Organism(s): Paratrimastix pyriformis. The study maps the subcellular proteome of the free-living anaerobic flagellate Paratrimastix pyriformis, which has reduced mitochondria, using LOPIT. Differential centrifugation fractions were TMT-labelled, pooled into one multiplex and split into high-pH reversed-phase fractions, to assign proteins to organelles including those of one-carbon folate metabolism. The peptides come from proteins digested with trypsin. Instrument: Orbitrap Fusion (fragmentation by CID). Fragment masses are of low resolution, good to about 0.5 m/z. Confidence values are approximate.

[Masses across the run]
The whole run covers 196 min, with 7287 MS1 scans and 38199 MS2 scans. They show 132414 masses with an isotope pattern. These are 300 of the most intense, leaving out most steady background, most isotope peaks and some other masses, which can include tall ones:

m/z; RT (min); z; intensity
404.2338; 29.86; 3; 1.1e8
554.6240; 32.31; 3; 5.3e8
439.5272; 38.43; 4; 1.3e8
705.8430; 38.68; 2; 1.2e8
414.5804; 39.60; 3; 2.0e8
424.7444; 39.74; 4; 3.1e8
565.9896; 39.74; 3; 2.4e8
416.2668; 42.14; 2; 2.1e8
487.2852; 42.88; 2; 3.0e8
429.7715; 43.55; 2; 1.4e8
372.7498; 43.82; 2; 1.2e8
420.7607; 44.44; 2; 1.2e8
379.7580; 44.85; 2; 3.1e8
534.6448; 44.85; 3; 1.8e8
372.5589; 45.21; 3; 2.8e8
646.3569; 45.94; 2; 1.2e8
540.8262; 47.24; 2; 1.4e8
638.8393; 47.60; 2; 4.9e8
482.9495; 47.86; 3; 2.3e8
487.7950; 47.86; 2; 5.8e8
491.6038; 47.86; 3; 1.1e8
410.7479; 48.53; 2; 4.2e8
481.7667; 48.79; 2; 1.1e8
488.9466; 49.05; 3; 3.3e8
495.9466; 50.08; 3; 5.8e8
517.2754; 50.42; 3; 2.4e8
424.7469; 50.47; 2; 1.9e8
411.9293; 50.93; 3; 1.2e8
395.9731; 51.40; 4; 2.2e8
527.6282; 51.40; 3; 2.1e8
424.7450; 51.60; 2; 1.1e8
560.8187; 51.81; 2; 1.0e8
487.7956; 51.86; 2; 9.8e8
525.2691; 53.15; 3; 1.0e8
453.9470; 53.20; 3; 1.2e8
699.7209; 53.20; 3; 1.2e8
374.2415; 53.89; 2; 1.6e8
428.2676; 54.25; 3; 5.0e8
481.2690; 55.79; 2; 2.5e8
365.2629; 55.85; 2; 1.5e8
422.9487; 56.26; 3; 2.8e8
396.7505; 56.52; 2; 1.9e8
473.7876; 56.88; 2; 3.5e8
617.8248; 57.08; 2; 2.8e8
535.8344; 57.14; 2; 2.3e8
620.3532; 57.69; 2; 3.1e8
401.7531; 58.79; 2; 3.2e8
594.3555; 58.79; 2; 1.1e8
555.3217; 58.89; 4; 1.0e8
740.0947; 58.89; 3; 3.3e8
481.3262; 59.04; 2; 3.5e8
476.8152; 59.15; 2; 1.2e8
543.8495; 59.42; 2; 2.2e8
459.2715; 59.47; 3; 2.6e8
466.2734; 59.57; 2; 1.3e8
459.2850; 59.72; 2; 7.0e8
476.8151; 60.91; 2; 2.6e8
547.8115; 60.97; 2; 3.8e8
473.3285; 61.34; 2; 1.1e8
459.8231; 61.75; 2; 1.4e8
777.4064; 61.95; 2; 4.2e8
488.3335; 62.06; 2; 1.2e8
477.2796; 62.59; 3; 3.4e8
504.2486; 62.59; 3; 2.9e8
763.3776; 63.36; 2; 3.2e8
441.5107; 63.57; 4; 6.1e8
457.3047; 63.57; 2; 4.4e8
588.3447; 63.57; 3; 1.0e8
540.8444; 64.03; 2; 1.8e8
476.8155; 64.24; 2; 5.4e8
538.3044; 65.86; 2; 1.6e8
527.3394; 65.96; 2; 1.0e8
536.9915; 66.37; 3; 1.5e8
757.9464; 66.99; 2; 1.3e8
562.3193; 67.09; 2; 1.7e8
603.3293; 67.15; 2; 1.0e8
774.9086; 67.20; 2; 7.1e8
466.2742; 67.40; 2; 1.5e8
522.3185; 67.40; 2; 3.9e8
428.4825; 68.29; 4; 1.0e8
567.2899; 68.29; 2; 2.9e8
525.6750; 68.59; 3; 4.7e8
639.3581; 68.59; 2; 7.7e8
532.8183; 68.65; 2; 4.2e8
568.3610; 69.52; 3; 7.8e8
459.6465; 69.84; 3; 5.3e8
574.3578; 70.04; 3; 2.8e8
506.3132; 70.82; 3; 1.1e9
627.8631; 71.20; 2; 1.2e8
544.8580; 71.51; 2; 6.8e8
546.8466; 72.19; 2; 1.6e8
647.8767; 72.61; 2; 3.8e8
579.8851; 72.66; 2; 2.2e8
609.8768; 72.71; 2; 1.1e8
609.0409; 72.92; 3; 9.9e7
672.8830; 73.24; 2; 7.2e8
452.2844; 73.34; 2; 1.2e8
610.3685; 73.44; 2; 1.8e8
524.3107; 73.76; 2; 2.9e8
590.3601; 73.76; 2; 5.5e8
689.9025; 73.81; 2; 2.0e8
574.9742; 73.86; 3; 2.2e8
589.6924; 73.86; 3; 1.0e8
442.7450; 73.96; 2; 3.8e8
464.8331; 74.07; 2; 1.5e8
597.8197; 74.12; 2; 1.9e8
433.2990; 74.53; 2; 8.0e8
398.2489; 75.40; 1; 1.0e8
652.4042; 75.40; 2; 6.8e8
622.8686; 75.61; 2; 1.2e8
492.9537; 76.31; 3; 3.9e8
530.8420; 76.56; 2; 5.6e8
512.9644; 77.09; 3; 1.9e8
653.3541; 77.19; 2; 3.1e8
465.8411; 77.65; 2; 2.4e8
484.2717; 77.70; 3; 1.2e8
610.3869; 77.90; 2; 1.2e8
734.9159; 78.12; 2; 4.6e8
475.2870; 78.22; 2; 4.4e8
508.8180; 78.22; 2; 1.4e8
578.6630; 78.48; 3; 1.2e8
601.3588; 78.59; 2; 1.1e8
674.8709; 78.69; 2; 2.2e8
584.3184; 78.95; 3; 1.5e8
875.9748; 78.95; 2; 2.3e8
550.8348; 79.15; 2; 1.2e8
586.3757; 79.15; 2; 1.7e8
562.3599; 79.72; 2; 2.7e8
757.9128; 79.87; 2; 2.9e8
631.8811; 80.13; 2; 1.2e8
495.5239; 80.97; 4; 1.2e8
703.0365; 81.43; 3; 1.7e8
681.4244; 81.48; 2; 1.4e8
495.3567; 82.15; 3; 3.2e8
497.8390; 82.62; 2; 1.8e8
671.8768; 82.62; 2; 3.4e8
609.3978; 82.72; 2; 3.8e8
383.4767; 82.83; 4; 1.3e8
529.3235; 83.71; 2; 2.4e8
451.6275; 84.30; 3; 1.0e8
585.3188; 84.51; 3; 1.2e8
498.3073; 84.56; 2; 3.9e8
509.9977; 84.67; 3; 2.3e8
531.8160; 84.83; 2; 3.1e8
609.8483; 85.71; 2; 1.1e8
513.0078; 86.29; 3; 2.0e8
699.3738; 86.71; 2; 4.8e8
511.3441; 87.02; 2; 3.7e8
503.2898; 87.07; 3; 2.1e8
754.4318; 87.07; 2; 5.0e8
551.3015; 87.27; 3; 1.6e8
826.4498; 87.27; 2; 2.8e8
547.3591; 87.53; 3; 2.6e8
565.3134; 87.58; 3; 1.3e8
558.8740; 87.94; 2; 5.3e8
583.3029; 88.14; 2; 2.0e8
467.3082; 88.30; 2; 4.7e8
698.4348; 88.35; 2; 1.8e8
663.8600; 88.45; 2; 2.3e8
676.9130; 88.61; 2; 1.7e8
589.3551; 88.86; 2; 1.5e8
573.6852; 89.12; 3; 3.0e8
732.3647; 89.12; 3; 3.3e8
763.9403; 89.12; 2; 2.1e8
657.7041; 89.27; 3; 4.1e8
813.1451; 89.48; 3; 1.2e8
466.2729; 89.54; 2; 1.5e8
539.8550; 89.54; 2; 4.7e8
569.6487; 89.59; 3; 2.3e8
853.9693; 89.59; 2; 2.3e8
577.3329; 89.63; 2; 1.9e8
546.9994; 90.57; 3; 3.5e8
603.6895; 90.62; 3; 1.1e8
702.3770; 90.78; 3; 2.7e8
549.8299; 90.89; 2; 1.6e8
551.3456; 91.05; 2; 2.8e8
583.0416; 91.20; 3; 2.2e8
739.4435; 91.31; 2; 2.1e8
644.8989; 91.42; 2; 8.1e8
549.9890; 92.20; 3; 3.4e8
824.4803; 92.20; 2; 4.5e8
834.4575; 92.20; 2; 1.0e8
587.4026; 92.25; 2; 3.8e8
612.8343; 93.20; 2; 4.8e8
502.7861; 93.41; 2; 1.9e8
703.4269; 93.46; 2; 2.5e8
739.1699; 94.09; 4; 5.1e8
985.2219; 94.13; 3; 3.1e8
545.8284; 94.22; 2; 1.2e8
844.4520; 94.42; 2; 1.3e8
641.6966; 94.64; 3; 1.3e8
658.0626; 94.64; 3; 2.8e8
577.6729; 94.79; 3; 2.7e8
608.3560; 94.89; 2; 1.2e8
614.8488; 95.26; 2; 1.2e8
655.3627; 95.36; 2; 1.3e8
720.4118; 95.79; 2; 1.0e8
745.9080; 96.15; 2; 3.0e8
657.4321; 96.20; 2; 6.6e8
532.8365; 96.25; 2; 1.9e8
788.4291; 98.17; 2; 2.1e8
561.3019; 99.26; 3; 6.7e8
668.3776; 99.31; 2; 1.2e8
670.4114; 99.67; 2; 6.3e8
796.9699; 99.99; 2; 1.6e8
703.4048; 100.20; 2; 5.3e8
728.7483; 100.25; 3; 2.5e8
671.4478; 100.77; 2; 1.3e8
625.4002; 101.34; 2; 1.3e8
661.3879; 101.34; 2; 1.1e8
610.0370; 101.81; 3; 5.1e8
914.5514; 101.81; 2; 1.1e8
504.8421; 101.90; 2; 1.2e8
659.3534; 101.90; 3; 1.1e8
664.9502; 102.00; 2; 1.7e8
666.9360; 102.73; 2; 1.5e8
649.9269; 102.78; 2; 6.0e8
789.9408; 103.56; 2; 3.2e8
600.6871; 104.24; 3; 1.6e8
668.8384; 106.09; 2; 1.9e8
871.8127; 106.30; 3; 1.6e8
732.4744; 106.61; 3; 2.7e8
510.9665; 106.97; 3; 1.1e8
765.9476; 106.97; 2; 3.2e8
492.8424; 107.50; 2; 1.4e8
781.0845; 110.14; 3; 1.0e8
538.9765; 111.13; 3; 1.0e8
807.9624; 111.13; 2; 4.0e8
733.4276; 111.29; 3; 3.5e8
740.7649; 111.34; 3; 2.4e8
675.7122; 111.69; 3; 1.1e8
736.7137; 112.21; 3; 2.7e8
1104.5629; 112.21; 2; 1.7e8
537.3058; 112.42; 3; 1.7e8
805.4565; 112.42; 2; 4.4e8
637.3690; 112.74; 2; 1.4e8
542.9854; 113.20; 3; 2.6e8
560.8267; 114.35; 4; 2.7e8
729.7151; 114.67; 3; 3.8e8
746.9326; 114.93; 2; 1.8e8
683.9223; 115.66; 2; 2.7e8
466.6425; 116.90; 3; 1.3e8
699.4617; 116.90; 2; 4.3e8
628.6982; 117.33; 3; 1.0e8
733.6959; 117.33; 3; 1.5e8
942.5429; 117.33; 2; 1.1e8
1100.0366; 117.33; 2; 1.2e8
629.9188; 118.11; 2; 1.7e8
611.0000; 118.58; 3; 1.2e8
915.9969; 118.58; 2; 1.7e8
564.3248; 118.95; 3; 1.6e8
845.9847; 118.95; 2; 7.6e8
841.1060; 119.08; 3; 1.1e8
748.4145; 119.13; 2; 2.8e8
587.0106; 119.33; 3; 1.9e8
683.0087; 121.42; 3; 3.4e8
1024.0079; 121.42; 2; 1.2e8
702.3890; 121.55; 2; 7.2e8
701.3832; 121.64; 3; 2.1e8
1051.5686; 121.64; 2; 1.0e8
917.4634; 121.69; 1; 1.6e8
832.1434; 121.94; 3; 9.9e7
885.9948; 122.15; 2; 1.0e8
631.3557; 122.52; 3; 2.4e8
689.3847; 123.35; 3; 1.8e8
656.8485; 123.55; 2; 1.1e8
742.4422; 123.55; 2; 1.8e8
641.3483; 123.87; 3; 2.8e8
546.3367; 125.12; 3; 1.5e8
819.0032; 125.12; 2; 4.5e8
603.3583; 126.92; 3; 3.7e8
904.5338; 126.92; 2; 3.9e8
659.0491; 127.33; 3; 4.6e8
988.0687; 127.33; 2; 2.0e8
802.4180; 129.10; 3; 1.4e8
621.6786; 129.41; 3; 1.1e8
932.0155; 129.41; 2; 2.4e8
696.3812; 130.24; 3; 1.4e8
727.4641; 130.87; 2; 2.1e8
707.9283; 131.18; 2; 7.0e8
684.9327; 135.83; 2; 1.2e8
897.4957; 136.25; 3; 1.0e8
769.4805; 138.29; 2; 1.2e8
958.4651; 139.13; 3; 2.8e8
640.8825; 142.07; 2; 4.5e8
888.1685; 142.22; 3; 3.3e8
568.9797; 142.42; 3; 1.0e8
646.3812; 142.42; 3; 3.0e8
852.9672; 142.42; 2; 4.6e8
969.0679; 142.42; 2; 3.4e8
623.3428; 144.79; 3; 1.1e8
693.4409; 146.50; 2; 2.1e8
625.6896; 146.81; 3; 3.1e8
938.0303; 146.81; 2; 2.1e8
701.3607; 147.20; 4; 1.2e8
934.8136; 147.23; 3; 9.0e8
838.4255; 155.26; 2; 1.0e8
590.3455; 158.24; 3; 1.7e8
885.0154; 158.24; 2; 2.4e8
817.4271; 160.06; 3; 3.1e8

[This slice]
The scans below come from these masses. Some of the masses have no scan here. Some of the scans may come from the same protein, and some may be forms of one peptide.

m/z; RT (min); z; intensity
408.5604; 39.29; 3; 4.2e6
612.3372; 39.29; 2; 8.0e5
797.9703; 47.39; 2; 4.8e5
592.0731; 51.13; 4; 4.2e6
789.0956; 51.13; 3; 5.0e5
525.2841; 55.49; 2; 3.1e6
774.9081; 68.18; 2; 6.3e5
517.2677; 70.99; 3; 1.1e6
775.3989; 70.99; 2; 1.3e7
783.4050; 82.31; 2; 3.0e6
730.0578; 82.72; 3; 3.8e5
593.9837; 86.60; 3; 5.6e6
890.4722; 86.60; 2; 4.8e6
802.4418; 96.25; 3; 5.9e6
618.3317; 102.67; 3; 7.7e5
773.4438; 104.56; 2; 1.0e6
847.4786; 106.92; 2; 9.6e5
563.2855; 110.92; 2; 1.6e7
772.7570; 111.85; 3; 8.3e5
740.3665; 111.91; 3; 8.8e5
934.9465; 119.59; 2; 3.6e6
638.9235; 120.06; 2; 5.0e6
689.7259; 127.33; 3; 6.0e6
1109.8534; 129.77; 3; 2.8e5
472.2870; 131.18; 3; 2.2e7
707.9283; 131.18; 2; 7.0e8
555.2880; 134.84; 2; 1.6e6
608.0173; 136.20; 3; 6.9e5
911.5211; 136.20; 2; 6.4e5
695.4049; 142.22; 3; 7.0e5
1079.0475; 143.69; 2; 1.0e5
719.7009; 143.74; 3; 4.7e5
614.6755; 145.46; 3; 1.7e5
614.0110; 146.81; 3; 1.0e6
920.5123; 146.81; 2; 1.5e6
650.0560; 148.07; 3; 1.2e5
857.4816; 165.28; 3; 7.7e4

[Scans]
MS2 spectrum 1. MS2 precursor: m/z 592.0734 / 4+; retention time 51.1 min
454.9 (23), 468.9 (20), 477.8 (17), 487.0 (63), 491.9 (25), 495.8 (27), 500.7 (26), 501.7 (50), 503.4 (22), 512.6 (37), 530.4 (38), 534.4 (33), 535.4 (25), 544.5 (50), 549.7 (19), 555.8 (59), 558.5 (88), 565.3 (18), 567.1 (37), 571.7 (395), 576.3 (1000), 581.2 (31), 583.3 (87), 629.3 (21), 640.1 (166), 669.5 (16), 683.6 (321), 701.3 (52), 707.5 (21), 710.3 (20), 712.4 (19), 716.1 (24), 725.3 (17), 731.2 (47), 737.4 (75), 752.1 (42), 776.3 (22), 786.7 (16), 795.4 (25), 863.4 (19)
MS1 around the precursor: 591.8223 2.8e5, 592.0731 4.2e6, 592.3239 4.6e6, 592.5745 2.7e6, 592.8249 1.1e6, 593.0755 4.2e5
Candidate: [TMT6plex]-LQTGM[Oxidation]SHSYGK[TMT6plex]PTGTVAR - 99%
Peak annotations: 503.4 (y5) | 701.3 (y7) | 558.5 (y9²⁺) | 640.1 (y10²⁺) | 683.6 (y11²⁺) | 752.1 (y12²⁺) | 795.4 (y13²⁺) | 629.3 (b4) | 776.3 (b5)

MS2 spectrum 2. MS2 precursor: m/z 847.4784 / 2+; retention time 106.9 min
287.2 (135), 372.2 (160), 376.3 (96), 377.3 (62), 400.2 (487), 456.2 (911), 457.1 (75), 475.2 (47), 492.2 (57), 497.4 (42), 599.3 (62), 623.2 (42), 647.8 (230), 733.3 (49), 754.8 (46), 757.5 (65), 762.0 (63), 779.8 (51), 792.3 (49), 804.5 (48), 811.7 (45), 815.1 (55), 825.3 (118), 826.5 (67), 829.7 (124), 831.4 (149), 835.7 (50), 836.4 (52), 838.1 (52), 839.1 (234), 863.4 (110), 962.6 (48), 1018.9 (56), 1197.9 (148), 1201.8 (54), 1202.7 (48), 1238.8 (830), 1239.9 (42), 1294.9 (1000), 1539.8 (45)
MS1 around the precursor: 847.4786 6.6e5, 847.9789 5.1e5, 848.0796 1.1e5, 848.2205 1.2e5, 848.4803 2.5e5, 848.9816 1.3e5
Candidate: [TMT6plex]-GLPPPTAPYDPLAR - 90%
Peak annotations: 456.2 (y4) | 831.4 (y7) | 1197.9 (y11) | 599.3 (y11²⁺) | 1294.9 (y12) | 647.8 (y12²⁺) | 287.2 (b1) | 400.2 (b2) | 497.4 (b3) | 792.3 (b6) | 863.4 (b7) | 1238.8 (b10) | 372.2 (a2) | 457.1 (y4 isotope) | 1239.9 (b10 isotope)

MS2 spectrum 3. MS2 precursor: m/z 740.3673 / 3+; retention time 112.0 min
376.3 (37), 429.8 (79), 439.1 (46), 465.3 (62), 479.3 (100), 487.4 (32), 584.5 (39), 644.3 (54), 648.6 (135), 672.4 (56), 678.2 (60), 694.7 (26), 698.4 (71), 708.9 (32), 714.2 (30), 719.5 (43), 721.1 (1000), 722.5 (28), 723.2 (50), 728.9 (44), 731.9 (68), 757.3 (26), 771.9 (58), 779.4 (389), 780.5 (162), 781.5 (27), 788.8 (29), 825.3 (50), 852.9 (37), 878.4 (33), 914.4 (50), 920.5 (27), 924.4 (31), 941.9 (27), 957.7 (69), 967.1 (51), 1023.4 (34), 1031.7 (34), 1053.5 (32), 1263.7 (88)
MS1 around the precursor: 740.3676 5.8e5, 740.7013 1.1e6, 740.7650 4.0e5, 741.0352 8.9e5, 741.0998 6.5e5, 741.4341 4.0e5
Candidate: [TMT6plex]-APSYMPPPPMGATGMDTIR - 60%
Peak annotations: 672.4 (y13²⁺) | 721.1 (y14²⁺) | 648.6 (b4) | 779.4 (b5) | 584.5 (b9²⁺) | 780.5 (b5 isotope)

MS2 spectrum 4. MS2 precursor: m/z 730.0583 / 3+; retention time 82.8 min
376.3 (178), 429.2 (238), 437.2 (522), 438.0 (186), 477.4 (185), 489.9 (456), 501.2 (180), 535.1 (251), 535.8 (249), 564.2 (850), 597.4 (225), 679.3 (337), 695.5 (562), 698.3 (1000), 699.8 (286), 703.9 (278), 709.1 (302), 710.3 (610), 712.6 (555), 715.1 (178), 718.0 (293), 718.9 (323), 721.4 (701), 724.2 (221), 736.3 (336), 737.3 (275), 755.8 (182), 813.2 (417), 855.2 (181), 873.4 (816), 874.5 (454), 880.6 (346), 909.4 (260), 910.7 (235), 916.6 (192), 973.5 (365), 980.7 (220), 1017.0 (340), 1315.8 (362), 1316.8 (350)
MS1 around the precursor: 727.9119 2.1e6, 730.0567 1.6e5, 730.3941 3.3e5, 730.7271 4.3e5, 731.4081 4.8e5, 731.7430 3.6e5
Candidate: [TMT6plex]-QAPAIAQC[Carbamidomethyl]FVHGDSTK[TMT6plex] - 99%
Peak annotations: 376.3 (y1) | 477.4 (y2) | 564.2 (y3) | 679.3 (y4) | 736.3 (y5) | 873.4 (y6) | 437.2 (y6²⁺) | 880.6 (y14²⁺) | 429.2 (b2) | 597.4 (b4) | 710.3 (b5) | 909.4 (b7) | 535.1 (b8²⁺) | 1315.8 (b10) | 755.8 (b12²⁺) | 813.2 (b13²⁺) | 718.0 (b11-H2O²⁺) | 724.2 (precursor-H2O³⁺) | 874.5 (y6 isotope) | 1316.8 (b10 isotope)

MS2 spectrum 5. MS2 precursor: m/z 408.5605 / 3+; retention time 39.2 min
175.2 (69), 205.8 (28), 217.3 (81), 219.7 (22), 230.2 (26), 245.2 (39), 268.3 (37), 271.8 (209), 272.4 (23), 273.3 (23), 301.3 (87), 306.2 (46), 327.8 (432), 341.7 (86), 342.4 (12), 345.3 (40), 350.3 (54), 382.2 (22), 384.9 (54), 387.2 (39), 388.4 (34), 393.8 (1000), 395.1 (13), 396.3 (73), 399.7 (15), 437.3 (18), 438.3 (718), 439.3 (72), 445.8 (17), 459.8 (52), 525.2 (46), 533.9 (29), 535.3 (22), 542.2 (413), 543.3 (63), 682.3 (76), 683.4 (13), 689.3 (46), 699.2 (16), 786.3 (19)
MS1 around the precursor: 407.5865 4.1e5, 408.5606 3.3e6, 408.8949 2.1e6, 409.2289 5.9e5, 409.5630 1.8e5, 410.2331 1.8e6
Candidate: [TMT6plex]-AHPFHVMR - 99%
Peak annotations: 175.2 (y1) | 306.2 (y2) | 542.2 (y4) | 271.8 (y4²⁺) | 689.3 (y5) | 345.3 (y5²⁺) | 786.3 (y6) | 393.8 (y6²⁺) | 301.3 (b1) | 438.3 (b2) | 219.7 (b2²⁺) | 535.3 (b3) | 268.3 (b3²⁺) | 682.3 (b4) | 341.7 (b4²⁺) | 459.8 (b6²⁺) | 387.2 (y3-H2O) | 273.3 (a1) | 439.3 (b2 isotope) | 543.3 (y4 isotope) | 683.4 (b4 isotope)

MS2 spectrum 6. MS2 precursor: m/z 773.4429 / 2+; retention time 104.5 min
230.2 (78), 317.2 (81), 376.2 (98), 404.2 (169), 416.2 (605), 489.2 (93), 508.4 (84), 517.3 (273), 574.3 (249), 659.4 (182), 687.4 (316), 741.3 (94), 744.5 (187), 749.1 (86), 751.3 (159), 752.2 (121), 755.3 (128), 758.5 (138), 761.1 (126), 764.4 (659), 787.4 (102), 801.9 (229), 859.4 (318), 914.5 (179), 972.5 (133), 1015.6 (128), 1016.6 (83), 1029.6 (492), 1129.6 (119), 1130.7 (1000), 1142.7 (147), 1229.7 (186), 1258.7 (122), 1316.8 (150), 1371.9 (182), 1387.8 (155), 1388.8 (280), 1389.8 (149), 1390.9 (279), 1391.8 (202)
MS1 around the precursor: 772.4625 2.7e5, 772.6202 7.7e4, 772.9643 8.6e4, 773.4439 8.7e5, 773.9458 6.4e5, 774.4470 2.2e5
Candidate: [TMT6plex]-SSIGLGGLTDQLR - 99%
Peak annotations: 416.2 (y3) | 859.4 (y8) | 972.5 (y9) | 1029.6 (y10) | 1142.7 (y11) | 1229.7 (y12) | 317.2 (b1) | 404.2 (b2) | 517.3 (b3) | 574.3 (b4) | 687.4 (b5) | 744.5 (b6) | 914.5 (b8) | 1015.6 (b9) | 1130.7 (b10) | 1258.7 (b11) | 1371.9 (b12) | 376.2 (a2) | 489.2 (a3) | 659.4 (a5) | 764.4 (precursor-H2O²⁺) | 1016.6 (b9 isotope)

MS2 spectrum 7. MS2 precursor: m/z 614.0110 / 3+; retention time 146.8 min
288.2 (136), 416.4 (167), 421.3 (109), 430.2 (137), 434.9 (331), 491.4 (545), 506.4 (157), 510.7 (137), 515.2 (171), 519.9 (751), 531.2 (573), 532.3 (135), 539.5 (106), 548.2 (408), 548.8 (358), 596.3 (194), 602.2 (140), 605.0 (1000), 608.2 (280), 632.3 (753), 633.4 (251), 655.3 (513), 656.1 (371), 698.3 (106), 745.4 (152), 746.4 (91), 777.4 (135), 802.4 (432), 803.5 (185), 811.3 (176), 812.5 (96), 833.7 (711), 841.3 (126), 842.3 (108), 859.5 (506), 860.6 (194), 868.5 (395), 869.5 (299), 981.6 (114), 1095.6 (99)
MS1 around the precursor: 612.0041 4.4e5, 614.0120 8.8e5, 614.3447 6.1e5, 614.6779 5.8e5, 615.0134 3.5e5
Relative to scan 6, this peptide measures about 294.14 Da heavier. Recurring here: that scan's y8. Moved by the same mass: that scan's b2 to 698.3 (b4 here), b3 to 811.3 (b5 here), b4 to 868.5 (b6 here), b5 to 981.6 (b7 here).
Candidate: [TMT6plex]-FFSSIGLGGLTDQLR - 99%
Peak annotations: 288.2 (y2) | 531.2 (y4) | 632.3 (y5) | 745.4 (y6) | 802.4 (y7) | 859.5 (y8) | 430.2 (y8²⁺) | 515.2 (y10²⁺) | 698.3 (b4) | 811.3 (b5) | 868.5 (b6) | 981.6 (b7) | 491.4 (b7²⁺) | 519.9 (b8²⁺) | 1095.6 (b9) | 548.2 (b9²⁺) | 605.0 (b10²⁺) | 655.3 (b11²⁺) | 833.7 (b14²⁺) | 421.3 (y8-H2O²⁺) | 506.4 (y10-H2O²⁺) | 539.5 (b9-H2O²⁺) | 608.2 (precursor-H2O³⁺) | 532.3 (y4 isotope) | 633.4 (y5 isotope) | 746.4 (y6 isotope) | 803.5 (y7 isotope) | 812.5 (b5 isotope) | 860.6 (y8 isotope)

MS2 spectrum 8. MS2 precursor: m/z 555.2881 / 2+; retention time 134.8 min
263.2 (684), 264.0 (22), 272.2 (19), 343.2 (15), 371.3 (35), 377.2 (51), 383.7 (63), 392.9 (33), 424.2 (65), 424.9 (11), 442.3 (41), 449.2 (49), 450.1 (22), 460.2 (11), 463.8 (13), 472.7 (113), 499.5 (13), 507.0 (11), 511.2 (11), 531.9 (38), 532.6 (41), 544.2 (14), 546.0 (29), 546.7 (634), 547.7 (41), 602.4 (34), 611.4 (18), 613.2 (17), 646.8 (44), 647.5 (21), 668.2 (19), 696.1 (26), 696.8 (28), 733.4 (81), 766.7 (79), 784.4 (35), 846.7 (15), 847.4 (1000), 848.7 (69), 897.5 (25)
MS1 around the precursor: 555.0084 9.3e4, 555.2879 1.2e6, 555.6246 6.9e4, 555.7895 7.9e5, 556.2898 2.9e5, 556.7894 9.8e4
Candidate: [TMT6plex]-IVC[Carbamidomethyl]MNPF - 95%
Peak annotations: 263.2 (y2) | 377.2 (y3) | 442.3 (b2) | 602.4 (b3) | 733.4 (b4) | 847.4 (b5) | 546.7 (precursor-H2O²⁺)

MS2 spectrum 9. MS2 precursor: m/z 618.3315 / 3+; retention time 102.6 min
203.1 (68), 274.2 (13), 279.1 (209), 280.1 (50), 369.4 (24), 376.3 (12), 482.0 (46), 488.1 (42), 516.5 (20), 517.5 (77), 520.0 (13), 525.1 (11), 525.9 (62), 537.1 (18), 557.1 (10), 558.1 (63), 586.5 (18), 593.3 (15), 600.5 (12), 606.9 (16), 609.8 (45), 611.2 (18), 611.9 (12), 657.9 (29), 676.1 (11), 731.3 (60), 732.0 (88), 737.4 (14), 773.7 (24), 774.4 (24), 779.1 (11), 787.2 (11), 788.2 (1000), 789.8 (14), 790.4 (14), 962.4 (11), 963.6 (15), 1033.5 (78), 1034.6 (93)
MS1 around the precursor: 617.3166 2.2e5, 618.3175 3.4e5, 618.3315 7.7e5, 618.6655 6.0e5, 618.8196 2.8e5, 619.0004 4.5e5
Candidate: [TMT6plex]-EHIQPTHLEFLPY - 99%
Peak annotations: 279.1 (y2) | 369.4 (b4²⁺) | 657.9 (b9²⁺) | 731.3 (b10²⁺) | 488.1 (b10³⁺) | 788.2 (b11²⁺) | 525.9 (b11³⁺) | 558.1 (b12³⁺)

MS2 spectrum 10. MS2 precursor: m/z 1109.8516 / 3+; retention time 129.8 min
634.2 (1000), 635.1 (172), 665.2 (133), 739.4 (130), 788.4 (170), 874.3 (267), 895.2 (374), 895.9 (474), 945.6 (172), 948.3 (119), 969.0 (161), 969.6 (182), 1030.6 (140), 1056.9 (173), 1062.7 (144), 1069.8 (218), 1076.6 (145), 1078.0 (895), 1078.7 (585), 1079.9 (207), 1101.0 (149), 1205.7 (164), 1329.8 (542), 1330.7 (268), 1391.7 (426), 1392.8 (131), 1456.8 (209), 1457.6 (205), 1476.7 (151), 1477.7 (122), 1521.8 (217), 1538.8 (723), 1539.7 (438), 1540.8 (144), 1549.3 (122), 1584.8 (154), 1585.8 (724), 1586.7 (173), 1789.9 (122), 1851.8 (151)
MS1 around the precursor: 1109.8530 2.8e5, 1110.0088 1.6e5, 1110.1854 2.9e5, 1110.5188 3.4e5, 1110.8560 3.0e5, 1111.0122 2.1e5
Candidate: [TMT6plex]-TTVQEC[Carbamidomethyl]GAEADFPSEFPDTAAGSQWALGR - 90%
Peak annotations: 874.3 (y8) | 945.6 (y9) | 1329.8 (y13) | 1476.7 (y14) | 1789.9 (y17) | 895.9 (y17²⁺) | 969.0 (y18²⁺) | 788.4 (b5) | 948.3 (b6) | 1076.6 (b8) | 1205.7 (b9) | 1391.7 (b11) | 1538.8 (b12) | 1851.8 (b15) | 1456.8 (b25²⁺) | 1521.8 (b12-NH3) | 1330.7 (y13 isotope) | 1392.8 (b11 isotope) | 1477.7 (y14 isotope) | 1539.7 (b12 isotope)

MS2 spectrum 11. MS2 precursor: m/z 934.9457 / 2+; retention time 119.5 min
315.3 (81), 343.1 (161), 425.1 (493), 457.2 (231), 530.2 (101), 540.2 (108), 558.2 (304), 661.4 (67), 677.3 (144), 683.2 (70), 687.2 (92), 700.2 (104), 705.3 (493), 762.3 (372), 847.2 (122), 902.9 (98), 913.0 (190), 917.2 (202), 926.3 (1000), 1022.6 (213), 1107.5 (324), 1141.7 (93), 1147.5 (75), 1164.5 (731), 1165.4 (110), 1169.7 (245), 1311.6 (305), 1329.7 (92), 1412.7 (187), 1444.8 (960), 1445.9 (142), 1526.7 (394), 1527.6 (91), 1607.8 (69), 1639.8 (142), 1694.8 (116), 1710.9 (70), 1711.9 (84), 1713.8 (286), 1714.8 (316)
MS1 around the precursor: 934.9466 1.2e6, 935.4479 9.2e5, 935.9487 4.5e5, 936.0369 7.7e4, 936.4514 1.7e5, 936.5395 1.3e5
Candidate: [TMT6plex]-LNTFGPYFC[Carbamidomethyl]DYSR - 99%
Peak annotations: 425.1 (y3) | 540.2 (y4) | 700.2 (y5) | 847.2 (y6) | 1107.5 (y8) | 1164.5 (y9) | 1311.6 (y10) | 1412.7 (y11) | 1526.7 (y12) | 343.1 (b1) | 457.2 (b2) | 558.2 (b3) | 705.3 (b4) | 762.3 (b5) | 1022.6 (b7) | 1169.7 (b8) | 1329.7 (b9) | 1444.8 (b10) | 1607.8 (b11) | 1694.8 (b12) | 683.2 (y5-NH3) | 1147.5 (y9-NH3) | 687.2 (b4-H2O) | 315.3 (a1) | 530.2 (a3) | 677.3 (a4) | 1141.7 (a8) | 926.3 (precursor-H2O²⁺) | 1165.4 (y9 isotope) | 1445.9 (b10 isotope) | 1527.6 (y12 isotope)

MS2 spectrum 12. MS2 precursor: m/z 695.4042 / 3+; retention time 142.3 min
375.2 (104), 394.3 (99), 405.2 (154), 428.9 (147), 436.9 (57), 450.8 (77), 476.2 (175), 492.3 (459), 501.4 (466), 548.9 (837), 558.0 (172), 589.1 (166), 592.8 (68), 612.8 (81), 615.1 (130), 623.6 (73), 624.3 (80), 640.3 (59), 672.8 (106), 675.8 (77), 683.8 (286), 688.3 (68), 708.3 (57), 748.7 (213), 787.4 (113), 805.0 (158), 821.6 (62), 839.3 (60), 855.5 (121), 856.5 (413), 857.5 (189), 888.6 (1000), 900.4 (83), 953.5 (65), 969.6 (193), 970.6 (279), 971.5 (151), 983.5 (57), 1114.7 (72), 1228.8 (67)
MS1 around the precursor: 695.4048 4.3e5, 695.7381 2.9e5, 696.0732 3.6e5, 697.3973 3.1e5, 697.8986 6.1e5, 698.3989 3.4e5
Candidate: [TMT6plex]-IPAEM[Oxidation]ITLNPAVLTSLR - 99%
Peak annotations: 375.2 (y3) | 476.2 (y4) | 688.3 (y6) | 856.5 (y8) | 428.9 (y8²⁺) | 970.6 (y9) | 592.8 (y11²⁺) | 640.3 (b4) | 394.3 (b5²⁺) | 900.4 (b6) | 450.8 (b6²⁺) | 501.4 (b7²⁺) | 1114.7 (b8) | 558.0 (b8²⁺) | 1228.8 (b9) | 615.1 (b9²⁺) | 748.7 (b12²⁺) | 805.0 (b13²⁺) | 855.5 (b14²⁺) | 953.5 (y9-NH3) | 983.5 (b7-H2O) | 548.9 (b8-H2O²⁺) | 787.4 (b5 or y14²⁺) | 857.5 (y8 isotope) | 971.5 (y9 isotope)

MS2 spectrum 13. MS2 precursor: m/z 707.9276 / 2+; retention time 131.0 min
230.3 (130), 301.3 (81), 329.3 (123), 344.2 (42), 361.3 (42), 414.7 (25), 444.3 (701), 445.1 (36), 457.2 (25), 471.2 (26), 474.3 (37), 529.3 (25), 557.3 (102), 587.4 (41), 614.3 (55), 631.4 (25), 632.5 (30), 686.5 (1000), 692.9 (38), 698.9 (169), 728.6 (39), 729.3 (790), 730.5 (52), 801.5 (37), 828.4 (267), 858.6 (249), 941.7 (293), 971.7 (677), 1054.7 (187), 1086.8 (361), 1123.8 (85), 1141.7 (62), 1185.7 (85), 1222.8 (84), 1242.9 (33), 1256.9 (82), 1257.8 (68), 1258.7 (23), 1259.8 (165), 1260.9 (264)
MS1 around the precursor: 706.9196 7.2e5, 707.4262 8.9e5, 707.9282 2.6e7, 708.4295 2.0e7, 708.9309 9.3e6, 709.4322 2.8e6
Candidate: [TMT6plex]-VDIGDVLISVR - 99%
Peak annotations: 361.3 (y3) | 474.3 (y4) | 587.4 (y5) | 686.5 (y6) | 801.5 (y7) | 858.6 (y8) | 971.7 (y9) | 1086.8 (y10) | 329.3 (b1) | 444.3 (b2) | 557.3 (b3) | 614.3 (b4) | 729.3 (b5) | 828.4 (b6) | 941.7 (b7) | 1054.7 (b8) | 1141.7 (b9) | 344.2 (y3-NH3) | 457.2 (y4-NH3) | 1123.8 (b9-H2O) | 1222.8 (b10-H2O) | 301.3 (a1) | 529.3 (a3) | 698.9 (precursor-H2O²⁺) | 445.1 (b2 isotope)

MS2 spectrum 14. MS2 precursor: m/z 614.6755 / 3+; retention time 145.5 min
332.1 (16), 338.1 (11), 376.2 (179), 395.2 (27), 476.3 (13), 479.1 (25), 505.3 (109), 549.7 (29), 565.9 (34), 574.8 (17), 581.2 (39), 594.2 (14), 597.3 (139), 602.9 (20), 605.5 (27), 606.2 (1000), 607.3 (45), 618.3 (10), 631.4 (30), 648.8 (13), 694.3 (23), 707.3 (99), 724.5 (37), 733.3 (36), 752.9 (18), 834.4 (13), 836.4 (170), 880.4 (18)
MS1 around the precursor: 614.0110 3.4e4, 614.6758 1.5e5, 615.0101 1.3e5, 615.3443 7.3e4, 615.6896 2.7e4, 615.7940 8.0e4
Candidate: no reliable match

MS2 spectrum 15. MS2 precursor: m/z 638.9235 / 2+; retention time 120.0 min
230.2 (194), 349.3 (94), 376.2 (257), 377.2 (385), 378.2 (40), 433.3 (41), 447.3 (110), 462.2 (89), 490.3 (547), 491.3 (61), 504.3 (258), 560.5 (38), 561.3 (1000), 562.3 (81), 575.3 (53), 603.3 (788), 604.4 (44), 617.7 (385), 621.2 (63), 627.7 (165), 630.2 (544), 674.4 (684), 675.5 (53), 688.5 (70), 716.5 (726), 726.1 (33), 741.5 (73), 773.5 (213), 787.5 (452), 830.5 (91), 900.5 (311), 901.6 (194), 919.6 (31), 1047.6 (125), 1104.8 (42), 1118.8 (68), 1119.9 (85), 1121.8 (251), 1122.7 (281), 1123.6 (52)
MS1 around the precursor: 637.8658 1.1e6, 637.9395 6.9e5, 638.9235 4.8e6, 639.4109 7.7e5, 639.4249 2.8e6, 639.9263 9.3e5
Candidate: [TMT6plex]-FLLLGGAK[TMT6plex] - 99%
Peak annotations: 376.2 (y1) | 447.3 (y2) | 504.3 (y3) | 561.3 (y4) | 674.4 (y5) | 787.5 (y6) | 900.5 (y7) | 377.2 (b1) | 490.3 (b2) | 603.3 (b3) | 716.5 (b4) | 773.5 (b5) | 830.5 (b6) | 901.6 (b7) | 349.3 (a1) | 462.2 (a2) | 575.3 (a3) | 688.5 (a4) | 630.2 (precursor-H2O²⁺) | 378.2 (b1 isotope) | 491.3 (b2 isotope) | 562.3 (y4 isotope) | 604.4 (b3 isotope) | 675.5 (y5 isotope)

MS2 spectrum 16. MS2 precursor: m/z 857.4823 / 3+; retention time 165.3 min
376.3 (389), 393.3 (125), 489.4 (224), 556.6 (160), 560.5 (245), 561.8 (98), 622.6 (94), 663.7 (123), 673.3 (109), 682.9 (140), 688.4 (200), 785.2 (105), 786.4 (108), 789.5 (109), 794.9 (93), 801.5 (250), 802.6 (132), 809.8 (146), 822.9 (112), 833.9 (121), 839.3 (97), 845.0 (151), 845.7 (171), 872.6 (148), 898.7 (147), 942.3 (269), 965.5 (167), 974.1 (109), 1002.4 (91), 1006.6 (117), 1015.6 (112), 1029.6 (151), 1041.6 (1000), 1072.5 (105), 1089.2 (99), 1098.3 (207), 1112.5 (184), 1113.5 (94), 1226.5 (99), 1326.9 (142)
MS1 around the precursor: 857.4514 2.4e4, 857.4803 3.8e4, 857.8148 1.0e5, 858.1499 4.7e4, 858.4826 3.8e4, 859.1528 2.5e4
Candidate: [TMT6plex]-YPAGSFIFLTDGAEALQALK[TMT6plex] - 99%
Peak annotations: 376.3 (y1) | 489.4 (y2) | 560.5 (y3) | 801.5 (y5) | 872.6 (y6) | 393.3 (b1) | 965.5 (b7) | 1112.5 (b8) | 1326.9 (b10) | 942.3 (b16²⁺) | 1098.3 (b19²⁺) | 1089.2 (b19-H2O²⁺) | 688.4 (y4 or b5-NH3) | 802.6 (y5 isotope) | 1113.5 (b8 isotope)

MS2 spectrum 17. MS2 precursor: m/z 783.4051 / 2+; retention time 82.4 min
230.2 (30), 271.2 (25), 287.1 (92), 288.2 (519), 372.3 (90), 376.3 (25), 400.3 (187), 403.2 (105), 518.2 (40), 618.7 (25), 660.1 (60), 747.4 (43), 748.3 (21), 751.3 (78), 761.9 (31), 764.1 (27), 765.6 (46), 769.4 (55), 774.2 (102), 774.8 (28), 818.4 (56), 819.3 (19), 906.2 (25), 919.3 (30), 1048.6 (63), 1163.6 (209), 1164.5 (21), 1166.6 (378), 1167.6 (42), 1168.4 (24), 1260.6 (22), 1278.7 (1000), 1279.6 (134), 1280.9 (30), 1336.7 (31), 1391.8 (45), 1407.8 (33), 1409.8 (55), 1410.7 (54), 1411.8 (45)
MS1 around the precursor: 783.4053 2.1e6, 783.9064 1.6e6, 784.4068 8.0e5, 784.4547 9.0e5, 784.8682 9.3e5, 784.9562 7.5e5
Candidate: [TMT6plex]-GLPYSATEDDIR - 99%
Peak annotations: 288.2 (y2) | 403.2 (y3) | 518.2 (y4) | 1166.6 (y10) | 1279.6 (y11) | 287.1 (b1) | 400.3 (b2) | 747.4 (b5) | 818.4 (b6) | 1048.6 (b8) | 1163.6 (b9) | 1278.7 (b10) | 1391.8 (b11) | 271.2 (y2-NH3) | 1260.6 (b10-H2O) | 372.3 (a2) | 774.2 (precursor-H2O²⁺) | 1164.5 (b9 isotope) | 1167.6 (y10 isotope)

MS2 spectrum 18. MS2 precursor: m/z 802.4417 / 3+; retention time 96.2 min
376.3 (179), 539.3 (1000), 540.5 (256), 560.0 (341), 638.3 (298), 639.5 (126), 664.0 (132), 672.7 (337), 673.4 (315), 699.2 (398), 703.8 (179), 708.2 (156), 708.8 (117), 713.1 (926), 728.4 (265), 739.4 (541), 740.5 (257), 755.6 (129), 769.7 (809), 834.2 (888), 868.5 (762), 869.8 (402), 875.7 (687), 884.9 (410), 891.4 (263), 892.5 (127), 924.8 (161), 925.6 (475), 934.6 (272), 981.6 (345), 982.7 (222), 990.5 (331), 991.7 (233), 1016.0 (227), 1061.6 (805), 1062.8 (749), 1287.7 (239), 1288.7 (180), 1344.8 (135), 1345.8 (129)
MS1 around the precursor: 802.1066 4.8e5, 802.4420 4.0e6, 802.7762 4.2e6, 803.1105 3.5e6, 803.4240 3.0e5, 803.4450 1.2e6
Candidate: [TMT6plex]-LAQGEYVAPEHLETVYK[TMT6plex] - 99%
Peak annotations: 376.3 (y1) | 539.3 (y2) | 638.3 (y3) | 739.4 (y4) | 868.5 (y5) | 981.6 (y6) | 1344.8 (y9) | 672.7 (y9²⁺) | 708.2 (y10²⁺) | 728.4 (b5) | 891.4 (b6) | 990.5 (b7) | 1061.6 (b8) | 1287.7 (b10) | 713.1 (b11²⁺) | 769.7 (b12²⁺) | 834.2 (b13²⁺) | 884.9 (b14²⁺) | 1016.0 (b16²⁺) | 664.0 (y9-H2O²⁺) | 703.8 (b11-H2O²⁺) | 560.0 (y12³⁺ or y7²⁺) | 540.5 (y2 isotope) | 639.5 (y3 isotope) | 740.5 (y4 isotope) | 892.5 (b6 isotope) | 982.7 (y6 isotope) | 1288.7 (b10 isotope) | 1345.8 (y9 isotope)

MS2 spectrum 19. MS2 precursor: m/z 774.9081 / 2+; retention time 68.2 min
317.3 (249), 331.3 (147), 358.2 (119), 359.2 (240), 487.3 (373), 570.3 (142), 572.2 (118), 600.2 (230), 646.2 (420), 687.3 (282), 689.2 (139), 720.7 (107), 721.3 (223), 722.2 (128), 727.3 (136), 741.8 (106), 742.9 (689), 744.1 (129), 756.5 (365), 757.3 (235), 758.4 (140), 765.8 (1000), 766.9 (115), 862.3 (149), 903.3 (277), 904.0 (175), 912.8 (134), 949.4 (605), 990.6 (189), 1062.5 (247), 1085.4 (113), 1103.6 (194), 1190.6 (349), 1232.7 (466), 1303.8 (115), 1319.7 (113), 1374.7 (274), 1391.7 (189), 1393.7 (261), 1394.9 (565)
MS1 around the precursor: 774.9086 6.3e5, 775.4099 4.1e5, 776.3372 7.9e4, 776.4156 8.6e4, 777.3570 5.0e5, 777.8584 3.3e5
Candidate: [TMT6plex]-EQLSSESLEAAR - 99%
Peak annotations: 317.3 (y3) | 646.2 (y6) | 862.3 (y8) | 949.4 (y9) | 1062.5 (y10) | 1190.6 (y11) | 359.2 (b1) | 487.3 (b2) | 600.2 (b3) | 687.3 (b4) | 903.3 (b6) | 990.6 (b7) | 1103.6 (b8) | 1232.7 (b9) | 1303.8 (b10) | 1374.7 (b11) | 756.5 (b5-H2O) | 1085.4 (b8-H2O) | 331.3 (a1) | 572.2 (a3) | 765.8 (precursor-H2O²⁺)

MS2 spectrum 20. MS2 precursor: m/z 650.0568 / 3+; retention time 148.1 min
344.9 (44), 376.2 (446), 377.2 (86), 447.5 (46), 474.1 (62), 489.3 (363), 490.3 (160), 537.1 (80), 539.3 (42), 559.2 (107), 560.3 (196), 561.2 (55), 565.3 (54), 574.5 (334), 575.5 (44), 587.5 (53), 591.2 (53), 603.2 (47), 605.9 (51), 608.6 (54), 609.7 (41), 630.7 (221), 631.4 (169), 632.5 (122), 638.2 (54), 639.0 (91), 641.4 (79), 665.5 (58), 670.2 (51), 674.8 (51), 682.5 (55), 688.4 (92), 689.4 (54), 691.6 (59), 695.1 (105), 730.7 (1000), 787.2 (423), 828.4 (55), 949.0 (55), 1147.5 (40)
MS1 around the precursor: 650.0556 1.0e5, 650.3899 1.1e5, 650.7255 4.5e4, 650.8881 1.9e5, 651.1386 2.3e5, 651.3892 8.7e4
Against scan 16, this peptide measures about 622.28 Da lighter. Shared peaks include scan 16's y1, y2 and y3. Moved by the same mass, divided by the ion's charge: that scan's b16²⁺ to 630.7 (b10²⁺ here), b19²⁺ to 787.2 (b13²⁺ here).
Candidate: [TMT6plex]-IFLTDGAEALQALK[TMT6plex] - 95%
Peak annotations: 376.2 (y1) | 489.3 (y2) | 560.3 (y3) | 688.4 (y4) | 1147.5 (b9) | 574.5 (b9²⁺) | 630.7 (b10²⁺) | 695.1 (b11²⁺) | 730.7 (b12²⁺) | 787.2 (b13²⁺) | 377.2 (y1 isotope) | 561.2 (y3 isotope) | 689.4 (y4 isotope)

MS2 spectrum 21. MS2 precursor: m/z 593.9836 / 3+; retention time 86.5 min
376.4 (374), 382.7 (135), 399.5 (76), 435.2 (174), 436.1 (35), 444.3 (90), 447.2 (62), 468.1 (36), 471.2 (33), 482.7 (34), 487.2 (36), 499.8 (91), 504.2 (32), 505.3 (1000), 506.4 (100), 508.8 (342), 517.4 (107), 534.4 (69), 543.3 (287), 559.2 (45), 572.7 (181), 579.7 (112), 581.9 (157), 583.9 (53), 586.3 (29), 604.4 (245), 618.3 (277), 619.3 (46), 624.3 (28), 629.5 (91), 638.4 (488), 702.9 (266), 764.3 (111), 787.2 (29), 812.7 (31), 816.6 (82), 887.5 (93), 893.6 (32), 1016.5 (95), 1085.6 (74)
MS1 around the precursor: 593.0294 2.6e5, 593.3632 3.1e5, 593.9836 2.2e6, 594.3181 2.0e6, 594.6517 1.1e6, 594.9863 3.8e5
Candidate: [TMT6plex]-GPSFPTAEC[Carbamidomethyl]VEK[TMT6plex] - 99%
Peak annotations: 376.4 (y1) | 505.3 (y2) | 604.4 (y3) | 764.3 (y4) | 382.7 (y4²⁺) | 893.6 (y5) | 447.2 (y5²⁺) | 482.7 (y6²⁺) | 581.9 (y8²⁺) | 471.2 (b3) | 618.3 (b4) | 816.6 (b6) | 887.5 (b7) | 444.3 (b7²⁺) | 1016.5 (b8) | 508.8 (b8²⁺) | 638.4 (b10²⁺) | 702.9 (b11²⁺) | 435.2 (b7-H2O²⁺) | 499.8 (b8-H2O²⁺) | 629.5 (b10-H2O²⁺) | 506.4 (y2 isotope) | 619.3 (b4 isotope)

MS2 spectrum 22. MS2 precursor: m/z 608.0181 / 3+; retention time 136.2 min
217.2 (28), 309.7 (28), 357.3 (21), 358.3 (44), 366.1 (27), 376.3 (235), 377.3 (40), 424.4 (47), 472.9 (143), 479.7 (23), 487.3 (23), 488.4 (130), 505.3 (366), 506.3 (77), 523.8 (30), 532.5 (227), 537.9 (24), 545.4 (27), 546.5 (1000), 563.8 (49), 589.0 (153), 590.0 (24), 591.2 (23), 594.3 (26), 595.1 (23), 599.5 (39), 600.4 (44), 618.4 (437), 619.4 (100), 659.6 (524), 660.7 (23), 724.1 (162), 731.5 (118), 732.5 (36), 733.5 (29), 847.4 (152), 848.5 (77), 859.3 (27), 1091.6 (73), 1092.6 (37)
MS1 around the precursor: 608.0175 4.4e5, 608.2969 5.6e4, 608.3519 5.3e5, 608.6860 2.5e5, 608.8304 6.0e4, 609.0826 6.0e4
Candidate: [TMT6plex]-IVC[Carbamidomethyl]MNPFIIEK[TMT6plex] - 99%
Peak annotations: 376.3 (y1) | 505.3 (y2) | 618.4 (y3) | 309.7 (y3²⁺) | 731.5 (y4) | 488.4 (y6²⁺) | 545.4 (y7²⁺) | 847.4 (b5) | 472.9 (b6²⁺) | 1091.6 (b7) | 546.5 (b7²⁺) | 659.6 (b9²⁺) | 724.1 (b10²⁺) | 358.3 (y1-H2O) | 487.3 (y2-H2O) | 600.4 (y3-H2O) | 377.3 (y1 isotope) | 506.3 (y2 isotope) | 619.4 (y3 isotope) | 732.5 (y4 isotope) | 848.5 (b5 isotope) | 1092.6 (b7 isotope)

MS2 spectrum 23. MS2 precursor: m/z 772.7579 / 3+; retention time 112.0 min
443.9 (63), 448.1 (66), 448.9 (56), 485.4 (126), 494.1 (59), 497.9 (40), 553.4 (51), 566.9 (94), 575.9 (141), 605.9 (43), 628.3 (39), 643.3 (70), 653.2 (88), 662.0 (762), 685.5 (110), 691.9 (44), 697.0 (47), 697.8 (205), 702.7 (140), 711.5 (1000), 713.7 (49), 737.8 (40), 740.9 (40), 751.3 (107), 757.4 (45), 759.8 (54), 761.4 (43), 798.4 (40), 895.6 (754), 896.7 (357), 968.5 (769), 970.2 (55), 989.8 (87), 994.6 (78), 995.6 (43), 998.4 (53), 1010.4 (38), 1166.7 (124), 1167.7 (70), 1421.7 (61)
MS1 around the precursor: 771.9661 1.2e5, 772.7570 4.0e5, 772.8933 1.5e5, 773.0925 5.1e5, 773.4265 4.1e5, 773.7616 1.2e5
Candidate: [TMT6plex]-LYHENTYGDVPLGLQIVR - 99%
Peak annotations: 628.3 (y5) | 685.5 (y6) | 895.6 (y8) | 994.6 (y9) | 497.9 (y9²⁺) | 1166.7 (y11) | 643.3 (b3) | 443.9 (b5²⁺) | 575.9 (b7²⁺) | 662.0 (b9²⁺) | 1421.7 (b10) | 711.5 (b10²⁺) | 759.8 (b11²⁺) | 485.4 (b6-H2O²⁺) | 566.9 (b7-H2O²⁺) | 702.7 (b10-H2O²⁺ or b10-NH3²⁺) | 751.3 (b11-H2O²⁺ or b11-NH3²⁺) | 896.7 (y8 isotope) | 995.6 (y9 isotope) | 1167.7 (y11 isotope)

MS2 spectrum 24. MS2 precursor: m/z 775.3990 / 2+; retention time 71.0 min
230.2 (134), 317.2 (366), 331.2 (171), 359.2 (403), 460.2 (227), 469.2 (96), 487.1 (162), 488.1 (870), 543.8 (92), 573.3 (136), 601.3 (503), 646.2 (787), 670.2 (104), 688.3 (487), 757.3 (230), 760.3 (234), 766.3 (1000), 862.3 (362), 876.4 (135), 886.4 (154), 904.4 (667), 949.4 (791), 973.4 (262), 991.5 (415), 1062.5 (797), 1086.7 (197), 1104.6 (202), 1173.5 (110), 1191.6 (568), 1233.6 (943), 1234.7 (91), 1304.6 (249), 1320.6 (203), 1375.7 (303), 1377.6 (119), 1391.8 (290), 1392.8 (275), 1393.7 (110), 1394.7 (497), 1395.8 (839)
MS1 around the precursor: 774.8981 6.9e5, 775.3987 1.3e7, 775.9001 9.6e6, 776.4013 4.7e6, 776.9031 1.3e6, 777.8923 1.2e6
Relative to scan 19, this peptide measures about 0.98 Da heavier. Shared peaks include that scan's b1, y3, y6, y8, y9 and y10.
Candidate: [TMT6plex]-EQ[Deamidated]LSSESLEAAR - 99%
Peak annotations: 317.2 (y3) | 646.2 (y6) | 862.3 (y8) | 949.4 (y9) | 1062.5 (y10) | 1191.6 (y11) | 359.2 (b1) | 488.1 (b2) | 601.3 (b3) | 688.3 (b4) | 904.4 (b6) | 991.5 (b7) | 1104.6 (b8) | 1233.6 (b9) | 1304.6 (b10) | 1375.7 (b11) | 1173.5 (y11-H2O) | 886.4 (b6-H2O) | 973.4 (b7-H2O) | 1086.7 (b8-H2O) | 331.2 (a1) | 460.2 (a2) | 573.3 (a3) | 876.4 (a6) | 757.3 (y7-H2O or b5-H2O) | 766.3 (precursor-H2O²⁺) | 1234.7 (b9 isotope)

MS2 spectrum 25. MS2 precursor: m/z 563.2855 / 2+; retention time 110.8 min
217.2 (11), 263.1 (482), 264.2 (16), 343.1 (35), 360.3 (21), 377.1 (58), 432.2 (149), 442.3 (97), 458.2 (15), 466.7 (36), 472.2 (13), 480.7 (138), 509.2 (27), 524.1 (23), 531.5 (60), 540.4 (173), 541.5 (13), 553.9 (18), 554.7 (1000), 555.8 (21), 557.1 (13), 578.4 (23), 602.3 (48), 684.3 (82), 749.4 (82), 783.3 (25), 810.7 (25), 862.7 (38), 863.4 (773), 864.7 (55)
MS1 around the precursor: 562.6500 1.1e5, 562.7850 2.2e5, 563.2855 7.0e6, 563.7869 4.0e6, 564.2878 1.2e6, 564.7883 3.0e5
Against scan 8, this peptide measures about 15.99 Da heavier. Recurring here: that scan's b2, b3, y2 and y3. Moved by the same mass: scan 8's b4 to 749.4, b5 to 863.4.
Candidate: [TMT6plex]-IVC[Carbamidomethyl]M[Oxidation]NPF - 99%
Peak annotations: 263.1 (y2) | 377.1 (y3) | 524.1 (y4) | 684.3 (y5) | 783.3 (y6) | 343.1 (b1) | 442.3 (b2) | 602.3 (b3) | 749.4 (b4) | 863.4 (b5) | 554.7 (precursor-H2O²⁺)

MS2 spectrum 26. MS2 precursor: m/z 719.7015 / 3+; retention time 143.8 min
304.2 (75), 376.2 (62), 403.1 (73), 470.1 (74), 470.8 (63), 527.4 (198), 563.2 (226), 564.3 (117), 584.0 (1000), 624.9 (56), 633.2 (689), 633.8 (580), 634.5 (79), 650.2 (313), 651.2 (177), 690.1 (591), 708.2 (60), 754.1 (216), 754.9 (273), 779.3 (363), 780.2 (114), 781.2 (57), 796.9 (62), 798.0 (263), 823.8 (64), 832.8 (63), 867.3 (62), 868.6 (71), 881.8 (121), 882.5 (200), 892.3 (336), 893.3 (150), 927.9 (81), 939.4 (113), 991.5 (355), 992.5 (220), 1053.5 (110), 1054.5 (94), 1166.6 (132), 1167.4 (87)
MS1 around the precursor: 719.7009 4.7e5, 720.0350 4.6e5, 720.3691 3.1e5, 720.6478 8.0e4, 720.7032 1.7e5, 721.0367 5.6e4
Candidate: [TMT6plex]-TFDQFANIVLESC[Carbamidomethyl]VER - 99%
Peak annotations: 304.2 (y2) | 403.1 (y3) | 563.2 (y4) | 650.2 (y5) | 779.3 (y6) | 892.3 (y7) | 991.5 (y8) | 868.6 (b5) | 939.4 (b6) | 1053.5 (b7) | 527.4 (b7²⁺) | 1166.6 (b8) | 584.0 (b8²⁺) | 633.8 (b9²⁺) | 690.1 (b10²⁺) | 754.9 (b11²⁺) | 798.0 (b12²⁺) | 927.9 (b14²⁺) | 651.2 (y5 isotope) | 780.2 (y6 isotope) | 893.3 (y7 isotope) | 992.5 (y8 isotope) | 1167.4 (b8 isotope)

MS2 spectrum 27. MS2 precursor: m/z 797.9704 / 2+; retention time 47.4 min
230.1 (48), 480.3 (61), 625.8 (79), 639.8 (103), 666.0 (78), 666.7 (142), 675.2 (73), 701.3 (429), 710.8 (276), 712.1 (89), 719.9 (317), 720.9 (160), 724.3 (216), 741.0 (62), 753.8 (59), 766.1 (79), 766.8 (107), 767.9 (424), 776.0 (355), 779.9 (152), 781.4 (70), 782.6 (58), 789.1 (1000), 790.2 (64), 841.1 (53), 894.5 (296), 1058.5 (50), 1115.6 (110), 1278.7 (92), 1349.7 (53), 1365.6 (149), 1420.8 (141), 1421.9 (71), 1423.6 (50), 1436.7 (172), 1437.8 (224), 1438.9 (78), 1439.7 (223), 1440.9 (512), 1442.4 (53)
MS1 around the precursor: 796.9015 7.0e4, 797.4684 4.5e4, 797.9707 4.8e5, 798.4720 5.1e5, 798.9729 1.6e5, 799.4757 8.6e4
Candidate: [TMT6plex]-SYGK[TMT6plex]PTGTVAR - 99%
Peak annotations: 701.3 (y7) | 1058.5 (y8) | 1115.6 (y9) | 1278.7 (y10) | 639.8 (y10²⁺) | 480.3 (b2) | 894.5 (b4) | 625.8 (b8²⁺) | 1349.7 (b9) | 1420.8 (b10) | 710.8 (b10²⁺) | 789.1 (precursor-H2O²⁺) | 1421.9 (b10 isotope)

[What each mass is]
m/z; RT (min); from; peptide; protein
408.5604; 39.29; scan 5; [TMT6plex]-AHPFHVMR; 60S ribosomal protein L10 (A0ABQ8UHV8)
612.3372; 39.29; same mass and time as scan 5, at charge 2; [TMT6plex]-AHPFHVMR; 60S ribosomal protein L10 (A0ABQ8UHV8)
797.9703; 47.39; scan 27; [TMT6plex]-SYGK[TMT6plex]PTGTVAR; 60S ribosomal protein L10 (A0ABQ8UHV8)
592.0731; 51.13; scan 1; [TMT6plex]-LQTGM[Oxidation]SHSYGK[TMT6plex]PTGTVAR; 60S ribosomal protein L10 (A0ABQ8UHV8)
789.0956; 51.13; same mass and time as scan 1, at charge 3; [TMT6plex]-LQTGM[Oxidation]SHSYGK[TMT6plex]PTGTVAR; 60S ribosomal protein L10 (A0ABQ8UHV8)
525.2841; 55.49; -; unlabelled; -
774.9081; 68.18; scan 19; [TMT6plex]-EQLSSESLEAAR; 60S ribosomal protein L10 (A0ABQ8UHV8)
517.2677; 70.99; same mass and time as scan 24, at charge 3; [TMT6plex]-EQ[Deamidated]LSSESLEAAR; 60S ribosomal protein L10 (A0ABQ8UHV8)
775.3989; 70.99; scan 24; [TMT6plex]-EQ[Deamidated]LSSESLEAAR; 60S ribosomal protein L10 (A0ABQ8UHV8)
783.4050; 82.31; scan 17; [TMT6plex]-GLPYSATEDDIR; Epithelial splicing regulatory protein 2 (A0ABQ8UNQ8)
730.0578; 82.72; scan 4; [TMT6plex]-QAPAIAQC[Carbamidomethyl]FVHGDSTK[TMT6plex]; Long chain acyl-CoA synthetase 7 (A0ABQ8UP42)
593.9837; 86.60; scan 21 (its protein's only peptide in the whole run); [TMT6plex]-GPSFPTAEC[Carbamidomethyl]VEK[TMT6plex]; Autophagy-related protein 27 (A0ABQ8UKF0) (rests on one peptide)
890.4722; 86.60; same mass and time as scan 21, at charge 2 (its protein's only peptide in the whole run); [TMT6plex]-GPSFPTAEC[Carbamidomethyl]VEK[TMT6plex]; Autophagy-related protein 27 (A0ABQ8UKF0) (rests on one peptide)
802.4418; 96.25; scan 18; [TMT6plex]-LAQGEYVAPEHLETVYK[TMT6plex]; Long chain acyl-CoA synthetase 7 (A0ABQ8UP42)
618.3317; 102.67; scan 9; [TMT6plex]-EHIQPTHLEFLPY; U3 small nucleolar RNA-associated protein 7 (A0ABQ8USG7)
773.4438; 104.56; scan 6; [TMT6plex]-SSIGLGGLTDQLR; Long chain acyl-CoA synthetase 7 (A0ABQ8UP42)
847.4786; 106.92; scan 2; [TMT6plex]-GLPPPTAPYDPLAR; U3 small nucleolar RNA-associated protein 7 (A0ABQ8USG7)
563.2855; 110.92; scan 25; [TMT6plex]-IVC[Carbamidomethyl]M[Oxidation]NPF; 60S ribosomal protein L10 (A0ABQ8UHV8)
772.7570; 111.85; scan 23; [TMT6plex]-LYHENTYGDVPLGLQIVR; LSM1
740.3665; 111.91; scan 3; [TMT6plex]-APSYMPPPPMGATGMDTIR (uncertain); Epithelial splicing regulatory protein 2 (A0ABQ8UNQ8), if the peptide is right
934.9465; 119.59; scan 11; [TMT6plex]-LNTFGPYFC[Carbamidomethyl]DYSR; U3 small nucleolar RNA-associated protein 7 (A0ABQ8USG7)
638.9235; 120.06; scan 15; [TMT6plex]-FLLLGGAK[TMT6plex]; U3 small nucleolar RNA-associated protein 7 (A0ABQ8USG7)
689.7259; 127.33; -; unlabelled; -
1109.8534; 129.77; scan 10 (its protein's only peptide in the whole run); [TMT6plex]-TTVQEC[Carbamidomethyl]GAEADFPSEFPDTAAGSQWALGR; RNase P protein subunit (A0ABQ8UKT8) (rests on one peptide)
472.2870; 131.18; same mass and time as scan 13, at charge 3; [TMT6plex]-VDIGDVLISVR; 60S ribosomal protein L10 (A0ABQ8UHV8)
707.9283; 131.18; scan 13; [TMT6plex]-VDIGDVLISVR; 60S ribosomal protein L10 (A0ABQ8UHV8)
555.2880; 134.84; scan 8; [TMT6plex]-IVC[Carbamidomethyl]MNPF; 60S ribosomal protein L10 (A0ABQ8UHV8)
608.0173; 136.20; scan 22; [TMT6plex]-IVC[Carbamidomethyl]MNPFIIEK[TMT6plex]; 60S ribosomal protein L10 (A0ABQ8UHV8)
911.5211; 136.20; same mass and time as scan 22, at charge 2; [TMT6plex]-IVC[Carbamidomethyl]MNPFIIEK[TMT6plex]; 60S ribosomal protein L10 (A0ABQ8UHV8)
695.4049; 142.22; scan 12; [TMT6plex]-IPAEM[Oxidation]ITLNPAVLTSLR; U3 small nucleolar RNA-associated protein 7 (A0ABQ8USG7)
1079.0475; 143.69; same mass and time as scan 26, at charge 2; [TMT6plex]-TFDQFANIVLESC[Carbamidomethyl]VER; LSM1
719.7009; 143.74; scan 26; [TMT6plex]-TFDQFANIVLESC[Carbamidomethyl]VER; LSM1
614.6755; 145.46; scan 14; unlabelled; -
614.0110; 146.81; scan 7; [TMT6plex]-FFSSIGLGGLTDQLR; Long chain acyl-CoA synthetase 7 (A0ABQ8UP42)
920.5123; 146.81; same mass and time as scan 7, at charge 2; [TMT6plex]-FFSSIGLGGLTDQLR; Long chain acyl-CoA synthetase 7 (A0ABQ8UP42)
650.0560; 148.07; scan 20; [TMT6plex]-IFLTDGAEALQALK[TMT6plex]; Epithelial splicing regulatory protein 2 (A0ABQ8UNQ8)
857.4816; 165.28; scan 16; [TMT6plex]-YPAGSFIFLTDGAEALQALK[TMT6plex]; Epithelial splicing regulatory protein 2 (A0ABQ8UNQ8)

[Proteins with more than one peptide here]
- Scans 1, 5, 8, 13, 19, 22, 24, 25 and 27: 7 peptides of 60S ribosomal protein L10 (PAPYR_5334, A0ABQ8UHV8). These scans cover residues 58-69, 91-98, 111-139 and 199-209 of its 218 residues.
- Scans 2, 9, 11, 12 and 15: 5 peptides of U3 small nucleolar RNA-associated protein 7 (PAPYR_2319, A0ABQ8USG7). These scans cover residues 92-104, 126-133, 191-203, 438-454 and 642-655 of its 662 residues.
- Scans 4, 6, 7 and 18: 4 peptides of Long chain acyl-CoA synthetase 7 (PAPYR_4193, A0ABQ8UP42). These scans cover residues 167-181 and 824-856 of its 972 residues.
- Scans 16, 17 and 20: 3 peptides of Epithelial splicing regulatory protein 2 (PAPYR_3049, A0ABQ8UNQ8). These scans cover residues 146-165 and 383-394 of its 754 residues. Scan 3 may belong here too.
- Scans 23 and 26: 2 peptides of U6 snRNA-associated Sm-like protein LSm1 (LSM1, A0ABQ8UL98). These scans cover residues 35-68 of its 134 residues.